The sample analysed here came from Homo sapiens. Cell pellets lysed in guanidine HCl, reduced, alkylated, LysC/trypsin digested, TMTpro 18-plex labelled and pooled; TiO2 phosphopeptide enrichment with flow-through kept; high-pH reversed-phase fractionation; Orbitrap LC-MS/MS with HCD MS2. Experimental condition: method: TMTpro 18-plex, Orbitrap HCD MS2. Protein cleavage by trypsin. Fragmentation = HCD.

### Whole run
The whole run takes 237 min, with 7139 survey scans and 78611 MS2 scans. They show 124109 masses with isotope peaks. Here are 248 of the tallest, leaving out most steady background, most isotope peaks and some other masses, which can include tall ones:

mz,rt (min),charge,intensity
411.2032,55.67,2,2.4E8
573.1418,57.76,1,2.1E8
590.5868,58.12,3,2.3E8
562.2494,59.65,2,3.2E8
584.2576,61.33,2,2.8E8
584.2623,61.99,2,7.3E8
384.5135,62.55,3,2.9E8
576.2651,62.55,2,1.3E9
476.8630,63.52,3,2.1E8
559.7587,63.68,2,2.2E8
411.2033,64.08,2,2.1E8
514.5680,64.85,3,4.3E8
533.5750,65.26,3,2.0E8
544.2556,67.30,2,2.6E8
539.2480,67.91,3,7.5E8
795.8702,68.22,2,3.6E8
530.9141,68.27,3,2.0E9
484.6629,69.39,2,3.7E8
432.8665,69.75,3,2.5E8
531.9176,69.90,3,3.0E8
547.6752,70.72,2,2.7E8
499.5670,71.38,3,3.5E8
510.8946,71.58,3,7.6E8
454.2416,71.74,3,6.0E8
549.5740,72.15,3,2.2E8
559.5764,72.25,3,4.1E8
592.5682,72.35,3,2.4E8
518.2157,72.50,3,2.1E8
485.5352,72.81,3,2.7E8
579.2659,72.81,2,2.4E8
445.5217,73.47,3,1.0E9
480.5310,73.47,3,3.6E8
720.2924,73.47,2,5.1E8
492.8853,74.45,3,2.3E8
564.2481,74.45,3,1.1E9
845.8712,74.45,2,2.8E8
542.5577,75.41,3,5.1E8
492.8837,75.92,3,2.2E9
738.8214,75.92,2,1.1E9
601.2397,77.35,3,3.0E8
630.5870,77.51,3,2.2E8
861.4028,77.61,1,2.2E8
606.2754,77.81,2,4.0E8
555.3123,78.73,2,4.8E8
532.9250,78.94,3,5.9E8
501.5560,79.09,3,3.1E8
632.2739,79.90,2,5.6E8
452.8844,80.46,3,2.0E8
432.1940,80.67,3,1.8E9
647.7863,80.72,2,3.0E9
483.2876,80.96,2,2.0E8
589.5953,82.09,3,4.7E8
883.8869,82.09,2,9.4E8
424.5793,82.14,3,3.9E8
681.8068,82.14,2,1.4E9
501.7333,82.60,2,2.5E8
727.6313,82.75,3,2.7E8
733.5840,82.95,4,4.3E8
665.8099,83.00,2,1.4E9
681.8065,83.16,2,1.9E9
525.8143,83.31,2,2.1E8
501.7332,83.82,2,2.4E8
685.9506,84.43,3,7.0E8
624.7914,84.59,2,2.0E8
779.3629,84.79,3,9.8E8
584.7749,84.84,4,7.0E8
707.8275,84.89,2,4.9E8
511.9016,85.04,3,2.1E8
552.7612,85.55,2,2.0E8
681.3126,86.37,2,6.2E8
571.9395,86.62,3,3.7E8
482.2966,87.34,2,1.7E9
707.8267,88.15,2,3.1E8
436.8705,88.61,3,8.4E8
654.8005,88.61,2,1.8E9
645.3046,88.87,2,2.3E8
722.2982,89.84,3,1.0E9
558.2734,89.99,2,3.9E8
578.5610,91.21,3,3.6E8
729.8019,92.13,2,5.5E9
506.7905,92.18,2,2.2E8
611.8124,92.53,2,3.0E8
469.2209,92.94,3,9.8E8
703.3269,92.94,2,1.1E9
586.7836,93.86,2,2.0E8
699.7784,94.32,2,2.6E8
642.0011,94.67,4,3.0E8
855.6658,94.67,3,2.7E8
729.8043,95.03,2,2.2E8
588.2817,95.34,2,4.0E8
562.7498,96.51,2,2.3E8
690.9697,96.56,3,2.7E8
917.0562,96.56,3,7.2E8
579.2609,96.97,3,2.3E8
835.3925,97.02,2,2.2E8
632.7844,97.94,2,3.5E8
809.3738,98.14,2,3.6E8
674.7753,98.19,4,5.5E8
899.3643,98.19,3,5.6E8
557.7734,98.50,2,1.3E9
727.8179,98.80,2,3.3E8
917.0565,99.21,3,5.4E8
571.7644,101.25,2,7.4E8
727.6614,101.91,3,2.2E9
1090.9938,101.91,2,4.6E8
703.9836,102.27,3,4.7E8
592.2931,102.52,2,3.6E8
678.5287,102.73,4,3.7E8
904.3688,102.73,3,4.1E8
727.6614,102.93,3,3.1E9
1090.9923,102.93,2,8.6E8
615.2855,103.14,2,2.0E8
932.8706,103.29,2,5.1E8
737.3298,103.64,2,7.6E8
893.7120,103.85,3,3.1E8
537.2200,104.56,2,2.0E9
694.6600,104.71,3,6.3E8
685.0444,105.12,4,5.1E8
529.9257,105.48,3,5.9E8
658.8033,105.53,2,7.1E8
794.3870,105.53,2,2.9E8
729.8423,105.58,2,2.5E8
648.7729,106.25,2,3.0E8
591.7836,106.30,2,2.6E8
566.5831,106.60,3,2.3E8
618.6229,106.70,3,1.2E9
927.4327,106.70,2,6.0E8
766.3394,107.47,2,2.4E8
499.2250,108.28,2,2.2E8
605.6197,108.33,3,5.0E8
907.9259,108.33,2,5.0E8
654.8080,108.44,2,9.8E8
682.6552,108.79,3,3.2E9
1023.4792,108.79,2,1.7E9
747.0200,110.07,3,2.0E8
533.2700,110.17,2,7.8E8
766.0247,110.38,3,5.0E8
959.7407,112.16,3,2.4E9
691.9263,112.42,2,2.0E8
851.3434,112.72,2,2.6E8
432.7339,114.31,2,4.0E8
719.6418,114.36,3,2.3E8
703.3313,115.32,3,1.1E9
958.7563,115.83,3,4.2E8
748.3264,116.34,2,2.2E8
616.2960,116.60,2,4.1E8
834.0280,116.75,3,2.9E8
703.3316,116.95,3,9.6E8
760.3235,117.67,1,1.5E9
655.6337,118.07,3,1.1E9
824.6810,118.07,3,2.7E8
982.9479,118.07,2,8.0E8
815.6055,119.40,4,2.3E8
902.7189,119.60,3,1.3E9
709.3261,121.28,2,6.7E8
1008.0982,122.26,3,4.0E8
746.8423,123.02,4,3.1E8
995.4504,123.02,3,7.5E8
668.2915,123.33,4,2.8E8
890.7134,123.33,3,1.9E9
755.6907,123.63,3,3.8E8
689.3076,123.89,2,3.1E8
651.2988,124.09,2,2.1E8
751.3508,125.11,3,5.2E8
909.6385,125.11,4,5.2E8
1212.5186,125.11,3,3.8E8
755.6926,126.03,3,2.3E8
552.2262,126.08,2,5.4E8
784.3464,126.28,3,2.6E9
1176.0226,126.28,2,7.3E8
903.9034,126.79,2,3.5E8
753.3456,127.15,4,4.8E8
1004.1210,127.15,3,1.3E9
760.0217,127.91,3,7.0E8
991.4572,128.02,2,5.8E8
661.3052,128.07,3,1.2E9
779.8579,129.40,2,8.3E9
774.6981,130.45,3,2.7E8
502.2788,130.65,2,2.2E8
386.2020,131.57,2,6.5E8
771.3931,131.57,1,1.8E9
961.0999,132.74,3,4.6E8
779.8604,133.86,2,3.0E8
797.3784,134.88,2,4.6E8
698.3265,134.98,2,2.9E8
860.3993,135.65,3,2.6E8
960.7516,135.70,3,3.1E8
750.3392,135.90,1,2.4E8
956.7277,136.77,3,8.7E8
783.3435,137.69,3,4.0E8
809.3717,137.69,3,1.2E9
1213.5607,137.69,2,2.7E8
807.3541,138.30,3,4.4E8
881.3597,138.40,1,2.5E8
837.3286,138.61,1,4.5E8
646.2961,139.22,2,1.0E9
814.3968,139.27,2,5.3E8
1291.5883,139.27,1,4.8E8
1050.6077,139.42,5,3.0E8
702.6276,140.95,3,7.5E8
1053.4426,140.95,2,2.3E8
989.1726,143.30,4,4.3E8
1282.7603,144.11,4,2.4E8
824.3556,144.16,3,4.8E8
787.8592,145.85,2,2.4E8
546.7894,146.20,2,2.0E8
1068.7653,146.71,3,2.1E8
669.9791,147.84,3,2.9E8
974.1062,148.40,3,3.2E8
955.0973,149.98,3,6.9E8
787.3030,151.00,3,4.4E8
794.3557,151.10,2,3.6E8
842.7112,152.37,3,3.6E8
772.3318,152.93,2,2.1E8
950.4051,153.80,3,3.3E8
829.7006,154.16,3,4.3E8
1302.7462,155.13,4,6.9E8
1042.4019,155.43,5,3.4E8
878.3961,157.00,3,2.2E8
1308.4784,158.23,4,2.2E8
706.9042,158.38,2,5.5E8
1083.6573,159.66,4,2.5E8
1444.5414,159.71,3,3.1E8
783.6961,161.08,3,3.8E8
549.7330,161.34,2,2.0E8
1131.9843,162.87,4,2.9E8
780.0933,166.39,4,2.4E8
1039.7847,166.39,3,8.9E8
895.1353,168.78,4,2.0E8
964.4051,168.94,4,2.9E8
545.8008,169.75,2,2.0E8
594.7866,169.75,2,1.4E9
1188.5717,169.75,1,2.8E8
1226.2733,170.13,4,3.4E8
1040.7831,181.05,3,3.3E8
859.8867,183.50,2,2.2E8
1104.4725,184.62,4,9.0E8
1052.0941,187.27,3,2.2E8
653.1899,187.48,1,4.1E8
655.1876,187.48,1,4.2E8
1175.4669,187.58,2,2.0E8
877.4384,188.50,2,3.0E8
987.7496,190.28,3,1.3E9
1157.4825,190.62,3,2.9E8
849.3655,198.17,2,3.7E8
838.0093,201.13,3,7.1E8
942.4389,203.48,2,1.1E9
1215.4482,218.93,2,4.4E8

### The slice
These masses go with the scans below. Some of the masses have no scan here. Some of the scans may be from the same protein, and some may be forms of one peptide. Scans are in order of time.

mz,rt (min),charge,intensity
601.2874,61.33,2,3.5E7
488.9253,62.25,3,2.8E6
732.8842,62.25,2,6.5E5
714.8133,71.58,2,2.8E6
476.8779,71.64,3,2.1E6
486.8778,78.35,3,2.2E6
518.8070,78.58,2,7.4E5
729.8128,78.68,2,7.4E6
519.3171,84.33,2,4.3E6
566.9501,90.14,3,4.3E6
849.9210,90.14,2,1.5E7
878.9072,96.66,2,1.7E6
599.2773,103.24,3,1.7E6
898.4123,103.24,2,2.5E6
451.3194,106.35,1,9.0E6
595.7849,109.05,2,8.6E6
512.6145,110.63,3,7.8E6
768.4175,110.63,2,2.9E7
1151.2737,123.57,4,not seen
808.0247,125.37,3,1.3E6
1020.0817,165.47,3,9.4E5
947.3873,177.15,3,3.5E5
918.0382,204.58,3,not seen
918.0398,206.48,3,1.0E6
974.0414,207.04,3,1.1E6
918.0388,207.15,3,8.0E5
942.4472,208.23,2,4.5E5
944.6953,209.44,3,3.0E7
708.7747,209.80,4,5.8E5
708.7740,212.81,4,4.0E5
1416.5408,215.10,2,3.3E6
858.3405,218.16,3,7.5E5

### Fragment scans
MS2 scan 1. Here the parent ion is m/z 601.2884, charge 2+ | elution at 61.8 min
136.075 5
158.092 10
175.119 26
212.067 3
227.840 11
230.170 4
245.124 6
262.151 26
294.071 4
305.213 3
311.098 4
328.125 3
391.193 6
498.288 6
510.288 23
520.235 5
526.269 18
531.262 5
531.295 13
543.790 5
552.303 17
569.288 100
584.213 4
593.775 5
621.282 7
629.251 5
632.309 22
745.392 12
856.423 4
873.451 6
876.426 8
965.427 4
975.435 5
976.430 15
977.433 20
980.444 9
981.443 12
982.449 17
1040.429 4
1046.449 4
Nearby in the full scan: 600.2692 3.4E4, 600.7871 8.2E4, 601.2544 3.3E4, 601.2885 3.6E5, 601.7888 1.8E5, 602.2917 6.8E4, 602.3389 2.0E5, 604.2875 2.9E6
Proposed sequence: [TMTpro]-M[Oxidation]ETEESR - 0.99
Marked peaks:
m/z 158.092: y1-NH3
m/z 175.119: y1
m/z 245.124: y2-NH3
m/z 262.151: y2
m/z 305.213: whole tag
m/z 391.193: y3
m/z 520.235: y4
m/z 569.288: parent-CH4SO^2+
m/z 621.282: y5
m/z 876.426: b5-CH4SO

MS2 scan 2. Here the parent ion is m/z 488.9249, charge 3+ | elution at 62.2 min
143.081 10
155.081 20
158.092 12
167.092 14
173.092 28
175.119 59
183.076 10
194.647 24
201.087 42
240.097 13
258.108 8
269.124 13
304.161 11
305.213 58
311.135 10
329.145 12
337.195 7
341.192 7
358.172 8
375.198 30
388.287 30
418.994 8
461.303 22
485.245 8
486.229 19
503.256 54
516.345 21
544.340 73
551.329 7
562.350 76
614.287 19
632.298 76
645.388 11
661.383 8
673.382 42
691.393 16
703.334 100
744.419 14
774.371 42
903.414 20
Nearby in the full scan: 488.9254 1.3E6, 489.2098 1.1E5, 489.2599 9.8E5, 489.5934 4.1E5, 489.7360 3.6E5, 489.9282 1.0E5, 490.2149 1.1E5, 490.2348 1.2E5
Proposed sequence: EK[TMTpro]EAAEQAER - 0.99
Marked peaks:
m/z 143.081: int(AA)
m/z 158.092: y1-NH3
m/z 173.092: int(EA-CO)
m/z 175.119: y1
m/z 183.076: int(EA-H2O)
m/z 201.087: int(EA)
m/z 240.097: int(EQ-H2O)
m/z 258.108: int(EQ)
m/z 304.161: y2
m/z 305.213: whole tag
m/z 311.135: int(AEQ-H2O)
m/z 329.145: int(AEQ)
m/z 337.195: b3-H2O^2+
m/z 358.172: y3-NH3
m/z 375.198: y3
m/z 485.245: y4-H2O
m/z 486.229: y4-NH3
m/z 503.256: y4
m/z 544.340: b2-H2O
m/z 562.350: b2
m/z 614.287: y5-H2O
m/z 632.298: y5
m/z 673.382: b3-H2O
m/z 691.393: b3
m/z 703.334: y6
m/z 744.419: b4-H2O
m/z 774.371: y7
m/z 903.414: y8

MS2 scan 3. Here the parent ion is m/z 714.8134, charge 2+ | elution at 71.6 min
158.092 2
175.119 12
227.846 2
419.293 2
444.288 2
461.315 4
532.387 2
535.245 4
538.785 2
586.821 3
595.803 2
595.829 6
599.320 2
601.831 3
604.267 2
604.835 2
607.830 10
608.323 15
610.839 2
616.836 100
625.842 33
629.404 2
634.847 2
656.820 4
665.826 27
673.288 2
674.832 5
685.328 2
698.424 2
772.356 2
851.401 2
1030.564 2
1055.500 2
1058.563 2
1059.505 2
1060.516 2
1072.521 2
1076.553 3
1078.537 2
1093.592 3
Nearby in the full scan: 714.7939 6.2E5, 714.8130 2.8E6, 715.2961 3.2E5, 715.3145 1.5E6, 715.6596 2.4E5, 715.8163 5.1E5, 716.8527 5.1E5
Proposed sequence: [TMTpro]-RVS[Phospho]S[Phospho]GSSER - 0.90
Marked peaks:
m/z 158.092: y1-NH3
m/z 175.119: y1
m/z 461.315: b1
m/z 532.387: a2
m/z 535.245: y5
m/z 604.267: y6-H3PO4
m/z 629.404: b3-H3PO4
m/z 665.826: parent-H3PO4^2+

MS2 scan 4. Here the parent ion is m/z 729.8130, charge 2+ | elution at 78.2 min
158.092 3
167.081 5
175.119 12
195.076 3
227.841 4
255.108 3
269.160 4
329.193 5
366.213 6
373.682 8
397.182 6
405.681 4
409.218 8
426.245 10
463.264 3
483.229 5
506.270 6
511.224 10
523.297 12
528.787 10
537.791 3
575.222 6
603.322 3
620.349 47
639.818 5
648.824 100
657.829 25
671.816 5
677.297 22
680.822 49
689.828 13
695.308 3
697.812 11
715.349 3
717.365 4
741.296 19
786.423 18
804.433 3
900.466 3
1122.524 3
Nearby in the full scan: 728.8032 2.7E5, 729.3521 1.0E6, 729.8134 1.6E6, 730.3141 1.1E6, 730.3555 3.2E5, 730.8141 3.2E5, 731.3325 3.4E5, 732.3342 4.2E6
Proposed sequence: [Acetyl]-M[Oxidation]DRNPS[Phospho]PPPPGR - 0.99
Marked peaks:
m/z 158.092: y1-NH3
m/z 175.119: y1
m/z 329.193: y3
m/z 397.182: b3-CH4SO
m/z 409.218: y4-NH3
m/z 426.245: y4
m/z 483.229: int(DRNP)
m/z 506.270: y5-NH3
m/z 511.224: b4-CH4SO
m/z 523.297: y5
m/z 528.787: y10-H3PO4^2+
m/z 575.222: b4
m/z 603.322: y6-NH3
m/z 620.349: y6
m/z 680.822: parent-H3PO4^2+
m/z 697.812: parent-CH4SO^2+
m/z 741.296: b6-H3PO4
m/z 786.423: y8-H3PO4
m/z 900.466: y9-H3PO4

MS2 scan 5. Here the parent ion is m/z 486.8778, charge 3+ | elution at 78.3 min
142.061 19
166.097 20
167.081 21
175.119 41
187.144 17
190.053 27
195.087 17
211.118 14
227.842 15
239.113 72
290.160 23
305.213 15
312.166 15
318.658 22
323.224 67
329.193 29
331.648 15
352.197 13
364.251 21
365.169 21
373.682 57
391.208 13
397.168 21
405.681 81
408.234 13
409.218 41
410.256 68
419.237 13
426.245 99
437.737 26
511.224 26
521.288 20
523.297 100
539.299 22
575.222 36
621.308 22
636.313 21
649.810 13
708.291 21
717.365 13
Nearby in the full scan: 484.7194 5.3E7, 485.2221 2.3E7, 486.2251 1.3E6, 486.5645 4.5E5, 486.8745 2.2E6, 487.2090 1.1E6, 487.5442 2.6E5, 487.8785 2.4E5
The same neutral mass as scan 4, in a different charge state and at about the same time. Shared peaks include that scan's b4, y1, y3, y4 and y5.
Proposed sequence: [Acetyl]-M[Oxidation]DRNPS[Phospho]PPPPGR - 0.99
Marked peaks:
m/z 175.119: y1
m/z 190.053: b1
m/z 312.166: y3-NH3
m/z 329.193: y3
m/z 408.234: y4-H2O
m/z 409.218: y4-NH3
m/z 426.245: y4
m/z 511.224: b4-CH4SO
m/z 523.297: y5
m/z 575.222: b4

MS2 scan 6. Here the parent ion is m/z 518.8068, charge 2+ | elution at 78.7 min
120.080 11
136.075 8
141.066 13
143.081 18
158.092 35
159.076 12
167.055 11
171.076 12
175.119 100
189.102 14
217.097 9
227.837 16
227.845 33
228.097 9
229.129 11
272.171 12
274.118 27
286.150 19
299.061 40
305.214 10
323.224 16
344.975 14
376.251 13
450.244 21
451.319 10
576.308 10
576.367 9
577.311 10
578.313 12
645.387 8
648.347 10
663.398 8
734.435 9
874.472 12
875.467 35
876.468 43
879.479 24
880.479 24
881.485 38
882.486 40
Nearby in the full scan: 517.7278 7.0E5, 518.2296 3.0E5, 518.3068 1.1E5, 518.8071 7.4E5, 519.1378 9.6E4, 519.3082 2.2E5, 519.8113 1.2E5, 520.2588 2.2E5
Proposed sequence: [TMTpro]-ALSSAQR - 0.95
Marked peaks:
m/z 158.092: y1-NH3
m/z 175.119: y1
m/z 286.150: y2-NH3
m/z 305.214: whole tag
m/z 376.251: b1
m/z 576.367: b3
m/z 645.387: b4-H2O
m/z 663.398: b4
m/z 734.435: b5

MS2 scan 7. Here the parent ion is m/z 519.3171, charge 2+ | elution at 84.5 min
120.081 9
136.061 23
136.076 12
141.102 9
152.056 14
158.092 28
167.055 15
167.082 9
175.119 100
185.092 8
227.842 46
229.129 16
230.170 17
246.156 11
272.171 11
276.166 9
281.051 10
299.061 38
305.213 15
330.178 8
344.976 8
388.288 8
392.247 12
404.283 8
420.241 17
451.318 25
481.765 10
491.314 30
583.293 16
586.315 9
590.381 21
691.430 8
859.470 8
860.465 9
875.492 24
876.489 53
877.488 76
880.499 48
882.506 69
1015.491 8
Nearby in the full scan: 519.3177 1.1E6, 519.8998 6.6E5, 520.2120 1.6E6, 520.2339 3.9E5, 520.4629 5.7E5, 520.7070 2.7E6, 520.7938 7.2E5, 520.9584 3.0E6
Proposed sequence: [TMTpro]-SVVTTAR - 0.99
Marked peaks:
m/z 158.092: y1-NH3
m/z 175.119: y1
m/z 229.129: y2-NH3
m/z 246.156: y2
m/z 305.213: whole tag
m/z 330.178: y3-NH3
m/z 392.247: b1
m/z 491.314: b2
m/z 590.381: b3
m/z 691.430: b4

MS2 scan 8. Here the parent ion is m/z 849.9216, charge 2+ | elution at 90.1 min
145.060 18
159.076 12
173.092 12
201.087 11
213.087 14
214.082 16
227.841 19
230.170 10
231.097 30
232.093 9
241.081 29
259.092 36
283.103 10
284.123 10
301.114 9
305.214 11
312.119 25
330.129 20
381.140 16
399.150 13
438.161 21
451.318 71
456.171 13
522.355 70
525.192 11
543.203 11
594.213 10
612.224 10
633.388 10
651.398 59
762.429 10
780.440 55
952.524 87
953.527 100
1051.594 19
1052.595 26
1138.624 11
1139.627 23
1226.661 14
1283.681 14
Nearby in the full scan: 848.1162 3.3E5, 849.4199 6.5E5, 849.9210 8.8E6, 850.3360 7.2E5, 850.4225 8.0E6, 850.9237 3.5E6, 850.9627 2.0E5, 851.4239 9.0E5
Proposed sequence: EEASGSSVTAEEAK[TMTpro] - 0.99
Marked peaks:
m/z 145.060: int(SG)
m/z 159.076: int(AS)
m/z 173.092: int(TA)
m/z 201.087: int(EA)
m/z 214.082: int(SGS-H2O)
m/z 231.097: a2
m/z 232.093: int(SGS)
m/z 241.081: b2-H2O
m/z 259.092: b2
m/z 305.214: whole tag
m/z 312.119: b3-H2O
m/z 330.129: b3
m/z 399.150: b4-H2O
m/z 451.318: y1
m/z 456.171: b5-H2O
m/z 522.355: y2
m/z 543.203: b6-H2O
m/z 633.388: y3-H2O
m/z 651.398: y3
m/z 762.429: y4-H2O
m/z 780.440: y4
m/z 952.524: y6
m/z 953.527: y6 13C
m/z 1051.594: y7
m/z 1138.624: y8

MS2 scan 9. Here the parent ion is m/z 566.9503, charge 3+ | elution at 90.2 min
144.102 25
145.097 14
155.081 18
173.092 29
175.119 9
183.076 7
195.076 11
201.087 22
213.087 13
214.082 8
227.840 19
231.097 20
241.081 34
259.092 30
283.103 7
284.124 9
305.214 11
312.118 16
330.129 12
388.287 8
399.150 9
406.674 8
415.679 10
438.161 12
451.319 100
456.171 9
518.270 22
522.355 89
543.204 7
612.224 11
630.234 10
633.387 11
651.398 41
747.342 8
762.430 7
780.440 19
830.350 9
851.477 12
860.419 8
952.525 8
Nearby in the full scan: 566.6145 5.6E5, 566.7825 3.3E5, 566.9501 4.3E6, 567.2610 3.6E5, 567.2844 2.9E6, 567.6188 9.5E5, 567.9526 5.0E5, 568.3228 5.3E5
The same neutral mass as scan 8, in a different charge state and at about the same time. Recurring here: scan 8's b2, b3, y1, y2, y3, y4 and y6.
Proposed sequence: EEASGSSVTAEEAK[TMTpro] - 0.99
Marked peaks:
m/z 145.097: int(TA-CO)
m/z 155.081: int(TA-H2O)
m/z 173.092: int(TA)
m/z 183.076: int(EA-H2O)
m/z 201.087: int(EA)
m/z 231.097: a2
m/z 241.081: b2-H2O
m/z 259.092: b2
m/z 305.214: whole tag
m/z 312.118: b3-H2O
m/z 330.129: b3
m/z 399.150: b4-H2O
m/z 451.319: y1
m/z 456.171: b5-H2O
m/z 522.355: y2
m/z 543.204: b6-H2O
m/z 630.234: b7-H2O
m/z 633.387: y3-H2O
m/z 651.398: y3
m/z 762.430: y4-H2O
m/z 780.440: y4
m/z 830.350: b9-H2O
m/z 851.477: y5
m/z 952.525: y6

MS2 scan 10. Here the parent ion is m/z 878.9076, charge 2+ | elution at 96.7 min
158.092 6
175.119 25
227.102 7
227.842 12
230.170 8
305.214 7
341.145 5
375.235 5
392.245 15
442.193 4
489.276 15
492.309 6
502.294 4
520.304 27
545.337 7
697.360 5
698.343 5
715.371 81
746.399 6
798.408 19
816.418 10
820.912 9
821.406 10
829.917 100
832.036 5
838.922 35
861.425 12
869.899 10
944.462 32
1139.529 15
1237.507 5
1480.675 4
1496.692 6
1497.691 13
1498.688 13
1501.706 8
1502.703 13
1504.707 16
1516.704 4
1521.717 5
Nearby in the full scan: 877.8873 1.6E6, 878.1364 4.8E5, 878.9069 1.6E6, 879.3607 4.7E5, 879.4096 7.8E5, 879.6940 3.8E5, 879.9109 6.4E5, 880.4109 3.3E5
Proposed sequence: [TMTpro]-SQPEDT[Phospho]PENTVR - 0.99
Marked peaks:
m/z 158.092: y1-NH3
m/z 175.119: y1
m/z 227.102: int(PE)
m/z 305.214: whole tag
m/z 341.145: int(PEN)
m/z 375.235: y3
m/z 392.245: b1
m/z 442.193: int(PENT)
m/z 489.276: y4
m/z 492.309: a2
m/z 502.294: b2-H2O
m/z 520.304: b2
m/z 697.360: y6-H2O
m/z 698.343: y6-NH3
m/z 715.371: y6
m/z 746.399: b4
m/z 798.408: y7-H3PO4
m/z 829.917: parent-H3PO4^2+
m/z 861.425: b5
m/z 869.899: parent-H2O^2+
m/z 944.462: b6-H3PO4
m/z 1139.529: y10-H3PO4
m/z 1237.507: y10

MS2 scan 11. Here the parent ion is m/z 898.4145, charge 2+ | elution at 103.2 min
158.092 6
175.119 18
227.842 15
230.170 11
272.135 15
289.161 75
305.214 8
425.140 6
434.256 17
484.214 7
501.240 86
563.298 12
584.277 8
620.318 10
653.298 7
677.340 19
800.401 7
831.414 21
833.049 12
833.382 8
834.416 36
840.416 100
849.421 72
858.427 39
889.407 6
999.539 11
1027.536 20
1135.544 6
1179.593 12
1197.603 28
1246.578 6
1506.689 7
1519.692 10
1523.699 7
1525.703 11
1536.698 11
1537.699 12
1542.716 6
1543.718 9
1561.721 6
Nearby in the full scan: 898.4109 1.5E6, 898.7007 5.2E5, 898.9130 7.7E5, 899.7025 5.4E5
Proposed sequence: [TMTpro]-EEGGPGPVST[Phospho]PDNR - 0.98
Marked peaks:
m/z 158.092: y1-NH3
m/z 175.119: y1
m/z 272.135: y2-NH3
m/z 289.161: y2
m/z 305.214: whole tag
m/z 434.256: b1
m/z 484.214: y4-NH3
m/z 501.240: y4
m/z 563.298: b2
m/z 584.277: y5-H3PO4
m/z 620.318: b3
m/z 677.340: b4
m/z 831.414: b6
m/z 849.421: parent-H3PO4^2+
m/z 889.407: parent-H2O^2+
m/z 999.539: a8
m/z 1027.536: b8
m/z 1135.544: y12-H3PO4
m/z 1197.603: b10-H3PO4

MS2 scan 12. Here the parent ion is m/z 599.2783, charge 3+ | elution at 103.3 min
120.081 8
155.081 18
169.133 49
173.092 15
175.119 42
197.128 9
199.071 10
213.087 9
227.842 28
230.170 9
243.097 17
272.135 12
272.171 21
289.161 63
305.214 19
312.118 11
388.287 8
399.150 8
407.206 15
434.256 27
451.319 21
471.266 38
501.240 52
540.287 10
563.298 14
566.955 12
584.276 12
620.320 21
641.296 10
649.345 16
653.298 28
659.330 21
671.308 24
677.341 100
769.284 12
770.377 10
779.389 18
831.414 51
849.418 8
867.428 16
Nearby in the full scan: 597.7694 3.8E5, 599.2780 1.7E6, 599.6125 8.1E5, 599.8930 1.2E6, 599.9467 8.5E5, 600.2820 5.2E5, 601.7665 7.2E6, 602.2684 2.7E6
Same neutral mass as scan 11, in a different charge state and at about the same time. Recurring here: scan 11's b1, b2, b3, b4, b6, y1, y2 and y4.
Proposed sequence: [TMTpro]-EEGGPGPVST[Phospho]PDNR - 0.95
Marked peaks:
m/z 155.081: int(GP)
m/z 169.133: int(PV-CO)
m/z 175.119: y1
m/z 197.128: int(PV)
m/z 213.087: int(PD)
m/z 272.135: y2-NH3
m/z 289.161: y2
m/z 305.214: whole tag
m/z 434.256: b1
m/z 501.240: y4
m/z 563.298: b2
m/z 584.276: y5-H3PO4
m/z 620.320: b3
m/z 649.345: a4
m/z 659.330: b4-H2O
m/z 671.308: y6-H3PO4
m/z 677.341: b4
m/z 769.284: y6
m/z 770.377: y7-H3PO4
m/z 831.414: b6
m/z 867.428: y8-H3PO4

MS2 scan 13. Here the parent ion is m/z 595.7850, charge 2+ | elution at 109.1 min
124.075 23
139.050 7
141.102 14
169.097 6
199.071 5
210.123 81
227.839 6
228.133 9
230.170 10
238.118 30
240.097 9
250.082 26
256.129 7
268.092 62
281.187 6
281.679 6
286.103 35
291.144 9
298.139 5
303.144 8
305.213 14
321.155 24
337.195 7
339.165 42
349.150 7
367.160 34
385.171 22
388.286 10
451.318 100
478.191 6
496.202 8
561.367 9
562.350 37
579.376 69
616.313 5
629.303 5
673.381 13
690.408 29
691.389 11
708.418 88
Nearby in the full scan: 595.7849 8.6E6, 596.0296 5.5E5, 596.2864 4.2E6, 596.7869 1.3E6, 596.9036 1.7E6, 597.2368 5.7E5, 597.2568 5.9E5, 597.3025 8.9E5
Proposed sequence: [Acetyl]-SS[Phospho]SVEQK[TMTpro] - 0.45; [Acetyl]-SSS[Phospho]VEQK[TMTpro] - 0.30; [Acetyl]-S[Phospho]SSVEQK[TMTpro] - 0.25
Marked peaks (top candidate):
m/z 199.071: b2-H3PO4
m/z 286.103: b3-H3PO4
m/z 305.213: whole tag
m/z 385.171: b4-H3PO4
m/z 451.318: y1
m/z 561.367: y2-H2O
m/z 562.350: y2-NH3
m/z 579.376: y2
m/z 690.408: y3-H2O
m/z 691.389: y3-NH3
m/z 708.418: y3

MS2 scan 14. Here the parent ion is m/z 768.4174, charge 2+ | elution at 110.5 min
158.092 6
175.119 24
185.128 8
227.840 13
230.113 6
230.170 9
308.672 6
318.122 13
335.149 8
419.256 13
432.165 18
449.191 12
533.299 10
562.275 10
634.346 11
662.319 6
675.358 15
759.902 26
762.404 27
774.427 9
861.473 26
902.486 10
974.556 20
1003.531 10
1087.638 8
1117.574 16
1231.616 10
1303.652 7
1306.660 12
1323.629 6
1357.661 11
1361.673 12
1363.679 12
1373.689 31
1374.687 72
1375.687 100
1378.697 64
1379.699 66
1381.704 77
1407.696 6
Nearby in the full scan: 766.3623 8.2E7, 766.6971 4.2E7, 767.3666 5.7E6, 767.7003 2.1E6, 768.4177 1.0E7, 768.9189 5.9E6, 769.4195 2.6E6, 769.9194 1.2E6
Proposed sequence: [TMTpro]-NNTQVLINC[Carbamidomethyl]R - 0.99
Marked peaks:
m/z 158.092: y1-NH3
m/z 175.119: y1
m/z 318.122: y2-NH3
m/z 335.149: y2
m/z 419.256: b1
m/z 432.165: y3-NH3
m/z 449.191: y3
m/z 533.299: b2
m/z 562.275: y4
m/z 634.346: b3
m/z 675.358: y5
m/z 759.902: parent-NH3^2+
m/z 762.404: b4
m/z 774.427: y6
m/z 861.473: b5
m/z 902.486: y7
m/z 974.556: b6
m/z 1003.531: y8
m/z 1087.638: b7
m/z 1117.574: y9

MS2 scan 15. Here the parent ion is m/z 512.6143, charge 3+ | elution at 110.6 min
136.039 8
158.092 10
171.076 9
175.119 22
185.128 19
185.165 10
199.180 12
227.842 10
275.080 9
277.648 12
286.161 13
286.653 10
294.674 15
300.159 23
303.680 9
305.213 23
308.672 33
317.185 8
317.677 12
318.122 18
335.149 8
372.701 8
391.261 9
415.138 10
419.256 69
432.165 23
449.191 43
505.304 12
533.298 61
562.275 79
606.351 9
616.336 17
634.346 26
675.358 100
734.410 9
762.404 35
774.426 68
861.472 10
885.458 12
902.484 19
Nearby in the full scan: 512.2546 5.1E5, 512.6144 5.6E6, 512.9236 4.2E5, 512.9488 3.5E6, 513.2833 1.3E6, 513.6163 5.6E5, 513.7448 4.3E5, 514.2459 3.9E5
Same neutral mass as scan 14, at another charge and at about the same time. Shared peaks include scan 14's b5, y1, y2, y3, y4, y5, y6 and y7.
Proposed sequence: [TMTpro]-NNTQVLINC[Carbamidomethyl]R - 0.99
Marked peaks:
m/z 158.092: y1-NH3
m/z 175.119: y1
m/z 275.080: int(NC[Carbamidomethyl])
m/z 305.213: whole tag
m/z 318.122: y2-NH3
m/z 335.149: y2
m/z 391.261: a1
m/z 419.256: b1
m/z 432.165: y3-NH3
m/z 449.191: y3
m/z 505.304: a2
m/z 533.298: b2
m/z 562.275: y4
m/z 606.351: a3
m/z 616.336: b3-H2O
m/z 634.346: b3
m/z 675.358: y5
m/z 734.410: a4
m/z 762.404: b4
m/z 774.426: y6
m/z 861.472: b5
m/z 885.458: y7-NH3
m/z 902.484: y7

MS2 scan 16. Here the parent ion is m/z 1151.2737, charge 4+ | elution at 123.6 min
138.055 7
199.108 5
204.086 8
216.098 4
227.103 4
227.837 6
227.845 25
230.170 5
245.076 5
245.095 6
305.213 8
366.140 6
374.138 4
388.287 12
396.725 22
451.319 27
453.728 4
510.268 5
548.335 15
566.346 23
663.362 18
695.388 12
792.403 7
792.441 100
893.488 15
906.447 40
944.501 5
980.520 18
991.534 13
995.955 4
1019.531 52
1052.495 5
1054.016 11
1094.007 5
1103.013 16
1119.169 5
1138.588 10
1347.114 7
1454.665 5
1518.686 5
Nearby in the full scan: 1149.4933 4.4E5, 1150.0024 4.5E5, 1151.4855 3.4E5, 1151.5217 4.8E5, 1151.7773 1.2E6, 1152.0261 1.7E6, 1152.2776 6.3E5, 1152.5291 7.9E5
Proposed sequence: K[TMTpro]DDENIPM[Oxidation]ETEETHLEETTESQQNGEEGTSTPEDK[TMTpro] - 0.90
Marked peaks:
m/z 199.108: int(TP)
m/z 216.098: int(SQ)
m/z 227.103: int(PE)
m/z 245.076: int(DE)
m/z 245.095: int(PM[Oxidation])
m/z 305.213: whole tag
m/z 374.138: int(PM[Oxidation]E)
m/z 396.725: y4^2+
m/z 451.319: y1
m/z 453.728: b5^2+
m/z 510.268: b6^2+
m/z 548.335: b2
m/z 566.346: y2
m/z 663.362: b3
m/z 695.388: y3
m/z 792.403: b4
m/z 792.441: y4
m/z 893.488: y5
m/z 906.447: b5
m/z 980.520: y6
m/z 991.534: a6
m/z 1019.531: b6
m/z 1138.588: y8

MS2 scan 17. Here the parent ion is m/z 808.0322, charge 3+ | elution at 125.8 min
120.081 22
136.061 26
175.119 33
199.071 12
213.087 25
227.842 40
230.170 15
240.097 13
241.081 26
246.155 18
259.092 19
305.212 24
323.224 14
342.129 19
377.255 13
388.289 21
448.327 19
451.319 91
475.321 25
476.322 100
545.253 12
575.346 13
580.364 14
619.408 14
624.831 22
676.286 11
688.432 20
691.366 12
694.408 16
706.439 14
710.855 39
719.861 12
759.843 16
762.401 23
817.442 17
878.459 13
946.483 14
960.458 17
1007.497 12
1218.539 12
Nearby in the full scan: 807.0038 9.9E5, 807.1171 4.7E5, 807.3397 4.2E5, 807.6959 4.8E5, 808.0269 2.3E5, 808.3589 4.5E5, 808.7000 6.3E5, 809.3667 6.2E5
Proposed sequence: [TMTpro]-GISSDNES[Phospho]VASC[Carbamidomethyl]NS[Phospho]VK[TMTpro] - 0.50; [TMTpro]-GISSDNESVAS[Phospho]C[Carbamidomethyl]NS[Phospho]VK[TMTpro] - 0.30; something else - 0.20
Marked peaks (top candidate):
m/z 305.212: whole tag
m/z 451.319: y1
m/z 475.321: b2
m/z 619.408: y3-H3PO4
m/z 878.459: b6
m/z 1007.497: b7

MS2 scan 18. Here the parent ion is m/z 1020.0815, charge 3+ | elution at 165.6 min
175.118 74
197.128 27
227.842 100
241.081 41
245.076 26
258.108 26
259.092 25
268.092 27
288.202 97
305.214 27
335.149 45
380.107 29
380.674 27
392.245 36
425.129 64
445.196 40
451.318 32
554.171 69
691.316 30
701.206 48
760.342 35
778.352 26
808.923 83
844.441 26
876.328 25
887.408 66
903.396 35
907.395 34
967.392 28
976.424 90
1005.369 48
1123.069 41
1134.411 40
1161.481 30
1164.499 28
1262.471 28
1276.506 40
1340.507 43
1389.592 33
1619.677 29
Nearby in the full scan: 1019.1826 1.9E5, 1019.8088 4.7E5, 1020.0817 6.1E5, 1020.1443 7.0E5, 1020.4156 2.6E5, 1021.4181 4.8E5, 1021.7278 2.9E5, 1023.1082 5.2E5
Proposed sequence: [TMTpro]-SSS[Phospho]DDEEQLTELDEEM[Oxidation]ENEIC[Carbamidomethyl]R - 0.55; [TMTpro]-SS[Phospho]SDDEEQLTELDEEM[Oxidation]ENEIC[Carbamidomethyl]R - 0.35
Marked peaks (top candidate):
m/z 175.118: y1
m/z 305.214: whole tag
m/z 335.149: y2
m/z 392.245: b1
m/z 691.316: y5
m/z 778.352: b5-H3PO4
m/z 876.328: b5
m/z 903.396: y7-CH4SO
m/z 907.395: b6-H3PO4
m/z 967.392: y7
m/z 1005.369: b6
m/z 1134.411: b7
m/z 1161.481: y9-CH4SO
m/z 1164.499: b8-H3PO4
m/z 1262.471: b8
m/z 1276.506: y10-CH4SO
m/z 1340.507: y10
m/z 1389.592: y11-CH4SO
m/z 1619.677: y13-CH4SO

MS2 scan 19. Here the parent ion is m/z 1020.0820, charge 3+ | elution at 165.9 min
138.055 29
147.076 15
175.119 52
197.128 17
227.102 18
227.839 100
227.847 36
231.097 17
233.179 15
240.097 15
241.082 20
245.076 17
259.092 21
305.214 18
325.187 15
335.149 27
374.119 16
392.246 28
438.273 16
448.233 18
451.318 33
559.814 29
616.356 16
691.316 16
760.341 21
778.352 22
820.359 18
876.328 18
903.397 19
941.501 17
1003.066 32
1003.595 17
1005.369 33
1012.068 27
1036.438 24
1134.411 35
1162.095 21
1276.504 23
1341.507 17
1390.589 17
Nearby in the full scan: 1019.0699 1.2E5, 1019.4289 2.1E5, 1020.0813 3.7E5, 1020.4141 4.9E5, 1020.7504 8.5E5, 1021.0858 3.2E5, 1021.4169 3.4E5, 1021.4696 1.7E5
Proposed sequence: [TMTpro]-SSS[Phospho]DDEEQLTELDEEM[Oxidation]ENEIC[Carbamidomethyl]R - 0.50; [TMTpro]-SS[Phospho]SDDEEQLTELDEEM[Oxidation]ENEIC[Carbamidomethyl]R - 0.40
Marked peaks (top candidate):
m/z 175.119: y1
m/z 305.214: whole tag
m/z 335.149: y2
m/z 374.119: int(DEE)
m/z 392.246: b1
m/z 448.233: y3
m/z 691.316: y5
m/z 778.352: b5-H3PO4
m/z 820.359: y6
m/z 876.328: b5
m/z 903.397: y7-CH4SO
m/z 1005.369: b6
m/z 1036.438: b7-H3PO4
m/z 1134.411: b7
m/z 1276.504: y10-CH4SO

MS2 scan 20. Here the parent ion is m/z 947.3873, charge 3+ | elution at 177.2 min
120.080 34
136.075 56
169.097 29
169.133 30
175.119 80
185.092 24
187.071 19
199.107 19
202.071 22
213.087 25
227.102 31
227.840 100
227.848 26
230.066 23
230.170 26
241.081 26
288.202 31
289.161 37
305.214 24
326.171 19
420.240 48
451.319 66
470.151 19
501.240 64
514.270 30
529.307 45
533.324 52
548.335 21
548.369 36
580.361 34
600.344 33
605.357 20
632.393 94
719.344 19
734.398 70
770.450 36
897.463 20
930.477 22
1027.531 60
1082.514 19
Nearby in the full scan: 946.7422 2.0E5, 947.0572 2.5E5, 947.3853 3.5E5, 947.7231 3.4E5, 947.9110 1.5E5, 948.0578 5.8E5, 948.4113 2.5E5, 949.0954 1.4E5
Proposed sequence: [TMTpro]-TAAGEYDS[Phospho]VSES[Phospho]EDEEM[Oxidation]LEIR - 0.40; [TMTpro]-TAAGEYDS[Phospho]VS[Phospho]ESEDEEM[Oxidation]LEIR - 0.40; [TMTpro]-TAAGEYDSVS[Phospho]ES[Phospho]EDEEM[Oxidation]LEIR - 0.10
Marked peaks (top candidate):
m/z 136.075: imm Y
m/z 175.119: y1
m/z 288.202: y2
m/z 305.214: whole tag
m/z 548.335: b3
m/z 605.357: b4
m/z 734.398: b5
m/z 897.463: b6

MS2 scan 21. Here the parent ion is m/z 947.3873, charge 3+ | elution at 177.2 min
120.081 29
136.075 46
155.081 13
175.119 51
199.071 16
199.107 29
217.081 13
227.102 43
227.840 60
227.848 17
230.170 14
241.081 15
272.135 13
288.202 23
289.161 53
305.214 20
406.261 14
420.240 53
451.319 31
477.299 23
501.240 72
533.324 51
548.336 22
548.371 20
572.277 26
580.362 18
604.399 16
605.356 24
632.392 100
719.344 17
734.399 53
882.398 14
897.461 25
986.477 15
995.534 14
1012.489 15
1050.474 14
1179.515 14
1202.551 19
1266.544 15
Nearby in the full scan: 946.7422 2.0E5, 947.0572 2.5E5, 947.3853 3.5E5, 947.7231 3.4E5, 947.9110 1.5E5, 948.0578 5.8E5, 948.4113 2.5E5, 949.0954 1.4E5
Proposed sequence: [TMTpro]-TAAGEYDS[Phospho]VS[Phospho]ESEDEEM[Oxidation]LEIR - 0.85; [TMTpro]-TAAGEYDS[Phospho]VSES[Phospho]EDEEM[Oxidation]LEIR - 0.05
Marked peaks (top candidate):
m/z 136.075: imm Y
m/z 175.119: y1
m/z 288.202: y2
m/z 305.214: whole tag
m/z 406.261: b1
m/z 477.299: b2
m/z 548.336: b3
m/z 605.356: b4
m/z 734.399: b5
m/z 897.461: b6
m/z 986.477: y8-CH4SO
m/z 1012.489: b7
m/z 1050.474: y8
m/z 1179.515: y9
m/z 1202.551: y10-CH4SO
m/z 1266.544: y10

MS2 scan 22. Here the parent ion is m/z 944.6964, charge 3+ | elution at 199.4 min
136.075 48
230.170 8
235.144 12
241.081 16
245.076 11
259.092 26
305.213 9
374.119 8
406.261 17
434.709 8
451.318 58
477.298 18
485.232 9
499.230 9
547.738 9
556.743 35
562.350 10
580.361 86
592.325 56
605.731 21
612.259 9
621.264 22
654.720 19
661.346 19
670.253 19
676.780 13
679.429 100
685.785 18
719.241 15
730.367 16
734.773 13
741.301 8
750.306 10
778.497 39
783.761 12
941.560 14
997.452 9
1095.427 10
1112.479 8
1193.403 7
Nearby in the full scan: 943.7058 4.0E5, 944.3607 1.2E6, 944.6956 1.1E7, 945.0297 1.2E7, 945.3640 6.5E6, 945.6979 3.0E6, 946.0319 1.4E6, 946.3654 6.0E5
Proposed sequence: [TMTpro]-TADS[Phospho]S[Phospho]S[Phospho]S[Phospho]EDEEEYVVEK[TMTpro] - 0.90
Marked peaks:
m/z 136.075: imm Y
m/z 241.081: int(EE-H2O)
m/z 245.076: int(ED)
m/z 259.092: int(EE)
m/z 305.213: whole tag
m/z 374.119: int(EDE)
m/z 406.261: b1
m/z 451.318: y1
m/z 477.298: b2
m/z 562.350: y2-H2O
m/z 580.361: y2
m/z 592.325: b3
m/z 661.346: b4-H3PO4
m/z 679.429: y3
m/z 778.497: y4
m/z 941.560: y5

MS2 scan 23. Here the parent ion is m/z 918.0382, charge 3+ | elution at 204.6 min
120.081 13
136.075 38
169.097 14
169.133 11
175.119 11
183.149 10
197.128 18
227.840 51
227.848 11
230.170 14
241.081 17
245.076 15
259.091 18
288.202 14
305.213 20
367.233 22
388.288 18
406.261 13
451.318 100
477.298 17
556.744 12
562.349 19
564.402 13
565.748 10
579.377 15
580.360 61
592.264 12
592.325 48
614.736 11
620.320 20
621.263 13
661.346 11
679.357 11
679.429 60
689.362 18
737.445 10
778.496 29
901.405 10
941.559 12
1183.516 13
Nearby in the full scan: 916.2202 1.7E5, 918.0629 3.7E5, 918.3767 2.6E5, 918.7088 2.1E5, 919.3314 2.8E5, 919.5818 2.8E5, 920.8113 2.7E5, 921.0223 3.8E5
Relative to scan 22, the neutral mass is about 79.97 Da lighter. The peaks in common include that scan's b1, b2, b3, y1, y2, y3, y4 and y5.
Proposed sequence: [TMTpro]-TADSS[Phospho]S[Phospho]S[Phospho]EDEEEYVVEK[TMTpro] - 0.85; something else - 0.15
Marked peaks:
m/z 136.075: imm Y
m/z 241.081: int(EE-H2O)
m/z 245.076: int(ED)
m/z 259.091: int(EE)
m/z 305.213: whole tag
m/z 406.261: b1
m/z 451.318: y1
m/z 477.298: b2
m/z 562.349: y2-H2O
m/z 580.360: y2
m/z 592.325: b3
m/z 661.346: b4-H2O
m/z 679.357: b4
m/z 679.429: y3
m/z 778.496: y4
m/z 941.559: y5

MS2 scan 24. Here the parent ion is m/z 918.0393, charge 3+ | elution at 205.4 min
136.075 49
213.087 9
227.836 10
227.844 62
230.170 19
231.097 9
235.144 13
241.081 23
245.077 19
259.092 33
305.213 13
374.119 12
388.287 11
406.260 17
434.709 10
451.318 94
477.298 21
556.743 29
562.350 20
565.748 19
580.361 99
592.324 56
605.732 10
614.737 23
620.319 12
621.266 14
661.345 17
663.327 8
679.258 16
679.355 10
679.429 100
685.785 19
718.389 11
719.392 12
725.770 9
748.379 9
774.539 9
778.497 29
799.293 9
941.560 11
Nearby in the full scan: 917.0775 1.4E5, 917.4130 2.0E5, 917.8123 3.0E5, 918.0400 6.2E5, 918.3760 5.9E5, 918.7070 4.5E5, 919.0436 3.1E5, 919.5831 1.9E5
The same precursor as scan 23. Recurring here: that scan's b2, b3, b4, y1, y2, y3, y4 and y5.
Proposed sequence: [TMTpro]-TADSS[Phospho]S[Phospho]S[Phospho]EDEEEYVVEK[TMTpro] - 0.85; something else - 0.15
Marked peaks:
m/z 136.075: imm Y
m/z 231.097: int(EE-CO)
m/z 241.081: int(EE-H2O)
m/z 245.077: int(ED)
m/z 259.092: int(EE)
m/z 305.213: whole tag
m/z 374.119: int(EDE)
m/z 406.260: b1
m/z 451.318: y1
m/z 477.298: b2
m/z 562.350: y2-H2O
m/z 580.361: y2
m/z 592.324: b3
m/z 661.345: b4-H2O
m/z 679.355: b4
m/z 679.429: y3
m/z 748.379: b5-H3PO4
m/z 778.497: y4
m/z 941.560: y5

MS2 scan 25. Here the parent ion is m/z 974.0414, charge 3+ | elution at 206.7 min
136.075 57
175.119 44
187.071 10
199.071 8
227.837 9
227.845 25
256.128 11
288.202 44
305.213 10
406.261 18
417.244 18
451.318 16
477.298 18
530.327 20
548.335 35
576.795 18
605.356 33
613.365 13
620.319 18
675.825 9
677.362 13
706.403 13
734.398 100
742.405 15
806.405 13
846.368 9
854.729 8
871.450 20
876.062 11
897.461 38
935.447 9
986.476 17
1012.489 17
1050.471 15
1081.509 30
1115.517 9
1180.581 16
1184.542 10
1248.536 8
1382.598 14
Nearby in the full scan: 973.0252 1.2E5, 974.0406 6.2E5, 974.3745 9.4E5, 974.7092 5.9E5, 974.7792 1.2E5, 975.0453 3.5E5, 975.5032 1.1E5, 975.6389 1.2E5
Relative to scan 21, the neutral mass is about 79.96 Da heavier. The peaks in common include scan 21's b3, b4, b5, b6, b7, y1, y2 and y8.
Proposed sequence: [TMTpro]-TAAGEYDS[Phospho]VS[Phospho]ES[Phospho]EDEEM[Oxidation]LEIR - 0.98
Marked peaks:
m/z 136.075: imm Y
m/z 175.119: y1
m/z 187.071: int(GE)
m/z 288.202: y2
m/z 305.213: whole tag
m/z 406.261: b1
m/z 417.244: y3
m/z 477.298: b2
m/z 530.327: y4
m/z 548.335: b3
m/z 605.356: b4
m/z 613.365: y5-CH4SO
m/z 677.362: y5
m/z 706.403: a5
m/z 734.398: b5
m/z 742.405: y6-CH4SO
m/z 806.405: y6
m/z 871.450: y7-CH4SO
m/z 897.461: b6
m/z 935.447: y7
m/z 986.476: y8-CH4SO
m/z 1012.489: b7
m/z 1050.471: y8
m/z 1081.509: b8-H3PO4
m/z 1115.517: y9-CH4SO
m/z 1180.581: b9-H3PO4
m/z 1248.536: y10-H3PO4

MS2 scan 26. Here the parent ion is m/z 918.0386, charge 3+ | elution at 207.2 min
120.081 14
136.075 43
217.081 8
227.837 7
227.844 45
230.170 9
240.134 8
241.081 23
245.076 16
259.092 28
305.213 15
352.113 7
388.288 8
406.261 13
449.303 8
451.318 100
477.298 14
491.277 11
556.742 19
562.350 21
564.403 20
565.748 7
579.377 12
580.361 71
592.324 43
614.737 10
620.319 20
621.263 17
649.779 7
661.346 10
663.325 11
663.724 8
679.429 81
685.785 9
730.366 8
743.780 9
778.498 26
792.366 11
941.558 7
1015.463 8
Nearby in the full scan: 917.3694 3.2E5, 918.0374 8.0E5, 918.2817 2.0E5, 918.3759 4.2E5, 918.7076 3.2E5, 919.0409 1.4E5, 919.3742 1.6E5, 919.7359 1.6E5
Proposed sequence: [TMTpro]-TADS[Phospho]S[Phospho]S[Phospho]SEDEEEYVVEK[TMTpro] - 0.35; [TMTpro]-TADS[Phospho]S[Phospho]SS[Phospho]EDEEEYVVEK[TMTpro] - 0.25; [TMTpro]-TADS[Phospho]SS[Phospho]S[Phospho]EDEEEYVVEK[TMTpro] - 0.20; [TMTpro]-TADSS[Phospho]S[Phospho]S[Phospho]EDEEEYVVEK[TMTpro] - 0.15
Marked peaks (top candidate):
m/z 136.075: imm Y
m/z 217.081: int(SE)
m/z 241.081: int(EE-H2O)
m/z 245.076: int(ED)
m/z 259.092: int(EE)
m/z 305.213: whole tag
m/z 406.261: b1
m/z 449.303: a2
m/z 451.318: y1
m/z 477.298: b2
m/z 562.350: y2-H2O
m/z 580.361: y2
m/z 592.324: b3
m/z 661.346: b4-H3PO4
m/z 679.429: y3
m/z 778.498: y4
m/z 941.558: y5

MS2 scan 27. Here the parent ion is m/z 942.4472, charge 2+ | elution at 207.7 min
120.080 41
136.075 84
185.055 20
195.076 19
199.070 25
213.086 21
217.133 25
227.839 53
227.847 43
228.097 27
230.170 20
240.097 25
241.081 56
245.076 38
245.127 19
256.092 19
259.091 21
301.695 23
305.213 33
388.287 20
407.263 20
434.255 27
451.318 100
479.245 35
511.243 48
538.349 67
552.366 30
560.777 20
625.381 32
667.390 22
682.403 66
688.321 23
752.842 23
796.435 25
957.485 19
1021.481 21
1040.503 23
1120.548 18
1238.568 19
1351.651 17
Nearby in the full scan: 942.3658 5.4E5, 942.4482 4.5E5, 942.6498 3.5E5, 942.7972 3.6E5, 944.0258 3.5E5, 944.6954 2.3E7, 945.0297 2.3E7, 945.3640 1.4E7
Proposed sequence: no reliable match

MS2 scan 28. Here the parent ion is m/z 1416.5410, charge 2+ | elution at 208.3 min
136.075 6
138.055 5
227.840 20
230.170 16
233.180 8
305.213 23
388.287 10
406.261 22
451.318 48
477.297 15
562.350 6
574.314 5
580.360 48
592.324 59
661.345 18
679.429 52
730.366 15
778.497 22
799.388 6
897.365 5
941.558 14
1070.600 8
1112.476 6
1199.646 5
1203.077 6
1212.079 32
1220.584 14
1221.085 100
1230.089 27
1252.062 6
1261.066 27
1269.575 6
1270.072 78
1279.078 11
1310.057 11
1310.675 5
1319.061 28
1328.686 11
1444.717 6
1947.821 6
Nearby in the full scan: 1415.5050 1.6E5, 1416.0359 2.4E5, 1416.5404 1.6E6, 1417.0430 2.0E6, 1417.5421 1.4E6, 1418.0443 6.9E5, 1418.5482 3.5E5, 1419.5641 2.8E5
Same neutral mass as scan 22, at another charge, but 9 min later. The peaks in common include that scan's b1, b2, b3, y1, y2, y3, y4 and y5.
Proposed sequence: [TMTpro]-TADS[Phospho]S[Phospho]S[Phospho]S[Phospho]EDEEEYVVEK[TMTpro] - 0.98
Marked peaks:
m/z 136.075: imm Y
m/z 305.213: whole tag
m/z 406.261: b1
m/z 451.318: y1
m/z 477.297: b2
m/z 562.350: y2-H2O
m/z 574.314: b3-H2O
m/z 580.360: y2
m/z 592.324: b3
m/z 661.345: b4-H3PO4
m/z 679.429: y3
m/z 778.497: y4
m/z 941.558: y5
m/z 1070.600: y6
m/z 1199.646: y7
m/z 1310.675: y8-H2O
m/z 1328.686: y8

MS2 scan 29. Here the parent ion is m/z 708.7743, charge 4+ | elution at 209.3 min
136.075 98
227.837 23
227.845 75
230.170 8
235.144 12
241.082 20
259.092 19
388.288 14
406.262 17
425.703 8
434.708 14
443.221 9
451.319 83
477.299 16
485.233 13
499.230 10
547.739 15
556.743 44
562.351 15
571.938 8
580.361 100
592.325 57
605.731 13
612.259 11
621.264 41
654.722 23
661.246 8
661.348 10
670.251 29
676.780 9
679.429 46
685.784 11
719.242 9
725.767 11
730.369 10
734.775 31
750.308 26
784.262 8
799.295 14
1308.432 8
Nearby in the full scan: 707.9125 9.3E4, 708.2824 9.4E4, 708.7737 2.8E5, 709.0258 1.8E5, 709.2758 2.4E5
Proposed sequence: [TMTpro]-TADS[Phospho]S[Phospho]S[Phospho]S[Phospho]EDEEEYVVEK[TMTpro] - 0.40; [TMTpro]-TADS[Phospho]S[Phospho]S[Phospho]SEDEEEY[Phospho]VVEK[TMTpro] - 0.15; [TMTpro]-TADS[Phospho]S[Phospho]SS[Phospho]EDEEEY[Phospho]VVEK[TMTpro] - 0.15; [TMTpro]-TADS[Phospho]SS[Phospho]S[Phospho]EDEEEY[Phospho]VVEK[TMTpro] - 0.10; something else - 0.20
Marked peaks (top candidate):
m/z 136.075: imm Y
m/z 241.082: int(EE-H2O)
m/z 259.092: int(EE)
m/z 406.262: b1
m/z 451.319: y1
m/z 477.299: b2
m/z 562.351: y2-H2O
m/z 580.361: y2
m/z 592.325: b3
m/z 661.348: b4-H3PO4
m/z 679.429: y3

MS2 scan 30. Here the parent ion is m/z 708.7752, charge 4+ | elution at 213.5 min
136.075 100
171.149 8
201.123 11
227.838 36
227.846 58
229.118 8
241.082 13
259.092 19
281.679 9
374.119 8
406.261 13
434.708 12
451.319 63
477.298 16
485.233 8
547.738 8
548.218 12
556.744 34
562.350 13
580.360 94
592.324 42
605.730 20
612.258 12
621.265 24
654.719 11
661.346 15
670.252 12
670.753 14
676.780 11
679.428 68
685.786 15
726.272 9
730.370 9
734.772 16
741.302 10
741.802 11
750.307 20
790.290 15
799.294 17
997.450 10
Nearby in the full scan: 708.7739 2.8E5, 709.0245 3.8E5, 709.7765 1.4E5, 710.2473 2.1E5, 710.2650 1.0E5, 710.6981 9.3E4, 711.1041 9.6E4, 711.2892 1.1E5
Proposed sequence: [TMTpro]-TADS[Phospho]S[Phospho]S[Phospho]S[Phospho]EDEEEYVVEK[TMTpro] - 0.40; [TMTpro]-TADS[Phospho]S[Phospho]S[Phospho]SEDEEEY[Phospho]VVEK[TMTpro] - 0.15; [TMTpro]-TADS[Phospho]S[Phospho]SS[Phospho]EDEEEY[Phospho]VVEK[TMTpro] - 0.15; [TMTpro]-TADS[Phospho]SS[Phospho]S[Phospho]EDEEEY[Phospho]VVEK[TMTpro] - 0.10; something else - 0.20
Marked peaks (top candidate):
m/z 136.075: imm Y
m/z 201.123: int(VE-CO)
m/z 229.118: int(VE)
m/z 241.082: int(EE-H2O)
m/z 259.092: int(EE)
m/z 281.679: y2-H2O^2+
m/z 374.119: int(EDE)
m/z 406.261: b1
m/z 451.319: y1
m/z 477.298: b2
m/z 562.350: y2-H2O
m/z 580.360: y2
m/z 592.324: b3
m/z 661.346: b4-H3PO4
m/z 679.428: y3

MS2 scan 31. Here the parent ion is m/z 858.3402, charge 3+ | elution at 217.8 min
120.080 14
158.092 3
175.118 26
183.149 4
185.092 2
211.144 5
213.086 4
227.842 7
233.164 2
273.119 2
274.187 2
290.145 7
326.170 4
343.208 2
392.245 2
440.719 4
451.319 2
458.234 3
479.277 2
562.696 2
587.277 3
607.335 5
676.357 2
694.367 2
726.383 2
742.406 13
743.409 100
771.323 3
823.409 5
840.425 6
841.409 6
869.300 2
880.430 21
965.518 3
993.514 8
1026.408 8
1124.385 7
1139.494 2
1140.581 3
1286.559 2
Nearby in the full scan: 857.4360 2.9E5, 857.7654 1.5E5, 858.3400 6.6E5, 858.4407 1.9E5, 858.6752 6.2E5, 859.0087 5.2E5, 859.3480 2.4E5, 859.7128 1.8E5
Proposed sequence: [TMTpro]-SSQSEGIFLGS[Phospho]ES[Phospho]DEDS[Phospho]VR - 0.90
Marked peaks:
m/z 120.080: imm F
m/z 158.092: y1-NH3
m/z 175.118: y1
m/z 274.187: y2
m/z 343.208: y3-H3PO4
m/z 392.245: b1
m/z 458.234: y4-H3PO4
m/z 479.277: b2
m/z 587.277: y5-H3PO4
m/z 607.335: b3
m/z 676.357: b4-H2O
m/z 694.367: b4
m/z 823.409: b5
m/z 869.300: y7-H3PO4
m/z 880.430: b6
m/z 965.518: a7
m/z 993.514: b7
m/z 1140.581: b8

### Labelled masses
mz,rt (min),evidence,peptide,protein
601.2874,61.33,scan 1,[TMTpro]-M[Oxidation]ETEESR,GTPBP4
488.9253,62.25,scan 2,EK[TMTpro]EAAEQAER,SMARCE1
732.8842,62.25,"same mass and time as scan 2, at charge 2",EK[TMTpro]EAAEQAER,SMARCE1
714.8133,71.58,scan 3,[TMTpro]-RVS[Phospho]S[Phospho]GSSER,GLYR1
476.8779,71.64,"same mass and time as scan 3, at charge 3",[TMTpro]-RVS[Phospho]S[Phospho]GSSER,GLYR1
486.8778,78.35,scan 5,[Acetyl]-M[Oxidation]DRNPS[Phospho]PPPPGR,SAAL1
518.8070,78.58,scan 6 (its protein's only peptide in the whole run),[TMTpro]-ALSSAQR,ATL2 (or a close relative) (rests on one peptide)
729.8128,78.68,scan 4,[Acetyl]-M[Oxidation]DRNPS[Phospho]PPPPGR,SAAL1
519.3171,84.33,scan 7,[TMTpro]-SVVTTAR,SMARCE1
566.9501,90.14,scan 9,EEASGSSVTAEEAK[TMTpro],XRCC5
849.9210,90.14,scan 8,EEASGSSVTAEEAK[TMTpro],XRCC5
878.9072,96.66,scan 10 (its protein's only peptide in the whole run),[TMTpro]-SQPEDT[Phospho]PENTVR,KIAA1217 (rests on one peptide)
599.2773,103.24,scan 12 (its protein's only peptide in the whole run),[TMTpro]-EEGGPGPVST[Phospho]PDNR,RNF40 (rests on one peptide)
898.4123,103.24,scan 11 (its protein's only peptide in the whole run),[TMTpro]-EEGGPGPVST[Phospho]PDNR,RNF40 (rests on one peptide)
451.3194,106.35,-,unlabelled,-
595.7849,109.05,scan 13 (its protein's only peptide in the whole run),[Acetyl]-SS[Phospho]SVEQK[TMTpro] (site uncertain),PHF6 (rests on one peptide)
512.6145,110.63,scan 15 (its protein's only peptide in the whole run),[TMTpro]-NNTQVLINC[Carbamidomethyl]R,SNRPD2 (rests on one peptide)
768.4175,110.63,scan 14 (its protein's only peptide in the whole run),[TMTpro]-NNTQVLINC[Carbamidomethyl]R,SNRPD2 (rests on one peptide)
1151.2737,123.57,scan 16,K[TMTpro]DDENIPM[Oxidation]ETEETHLEETTESQQNGEEGTSTPEDK[TMTpro],SMARCE1
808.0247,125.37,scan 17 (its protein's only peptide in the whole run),[TMTpro]-GISSDNES[Phospho]VASC[Carbamidomethyl]NS[Phospho]VK[TMTpro] (site uncertain),NAV2 (rests on one peptide)
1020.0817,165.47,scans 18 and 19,[TMTpro]-SSS[Phospho]DDEEQLTELDEEM[Oxidation]ENEIC[Carbamidomethyl]R (site uncertain),SAAL1
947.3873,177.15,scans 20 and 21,[TMTpro]-TAAGEYDS[Phospho]VS[Phospho]ESEDEEM[Oxidation]LEIR (site uncertain),GTPBP4
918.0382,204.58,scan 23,[TMTpro]-TADSS[Phospho]S[Phospho]S[Phospho]EDEEEYVVEK[TMTpro],CBX5
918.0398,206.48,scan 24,[TMTpro]-TADSS[Phospho]S[Phospho]S[Phospho]EDEEEYVVEK[TMTpro],CBX5
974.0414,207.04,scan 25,[TMTpro]-TAAGEYDS[Phospho]VS[Phospho]ES[Phospho]EDEEM[Oxidation]LEIR,GTPBP4
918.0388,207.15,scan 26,[TMTpro]-TADS[Phospho]S[Phospho]S[Phospho]SEDEEEYVVEK[TMTpro] (site uncertain),CBX5
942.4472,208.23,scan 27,unlabelled,-
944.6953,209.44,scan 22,[TMTpro]-TADS[Phospho]S[Phospho]S[Phospho]S[Phospho]EDEEEYVVEK[TMTpro],CBX5
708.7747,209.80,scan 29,[TMTpro]-TADS[Phospho]S[Phospho]S[Phospho]S[Phospho]EDEEEYVVEK[TMTpro] (only a guess),"CBX5, if the peptide is right"
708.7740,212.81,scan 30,[TMTpro]-TADS[Phospho]S[Phospho]S[Phospho]S[Phospho]EDEEEYVVEK[TMTpro] (only a guess),"CBX5, if the peptide is right"
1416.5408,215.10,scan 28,[TMTpro]-TADS[Phospho]S[Phospho]S[Phospho]S[Phospho]EDEEEYVVEK[TMTpro],CBX5
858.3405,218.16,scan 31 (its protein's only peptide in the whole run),[TMTpro]-SSQSEGIFLGS[Phospho]ES[Phospho]DEDS[Phospho]VR,SETD2 (rests on one peptide)

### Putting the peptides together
- Scans 1, 20, 21 and 25: 2 peptides of GTP-binding protein 4 (GTPBP4, Q9BZE4). These scans cover residues 388-394 and 461-481 of its 634 residues.
- Scans 2, 7 and 16: 3 peptides of SWI/SNF-related matrix-associated actin-dependent regulator of chromatin subfamily E member 1 (SMARCE1, Q969G3). These scans cover residues 217-223, 304-313 and 333-367 of its 411 residues.
- Scans 4, 5, 18 and 19: 2 peptides of Protein SAAL1 (SAAL1, Q96ER3). These scans cover residues 1-12 and 54-75 of its 474 residues.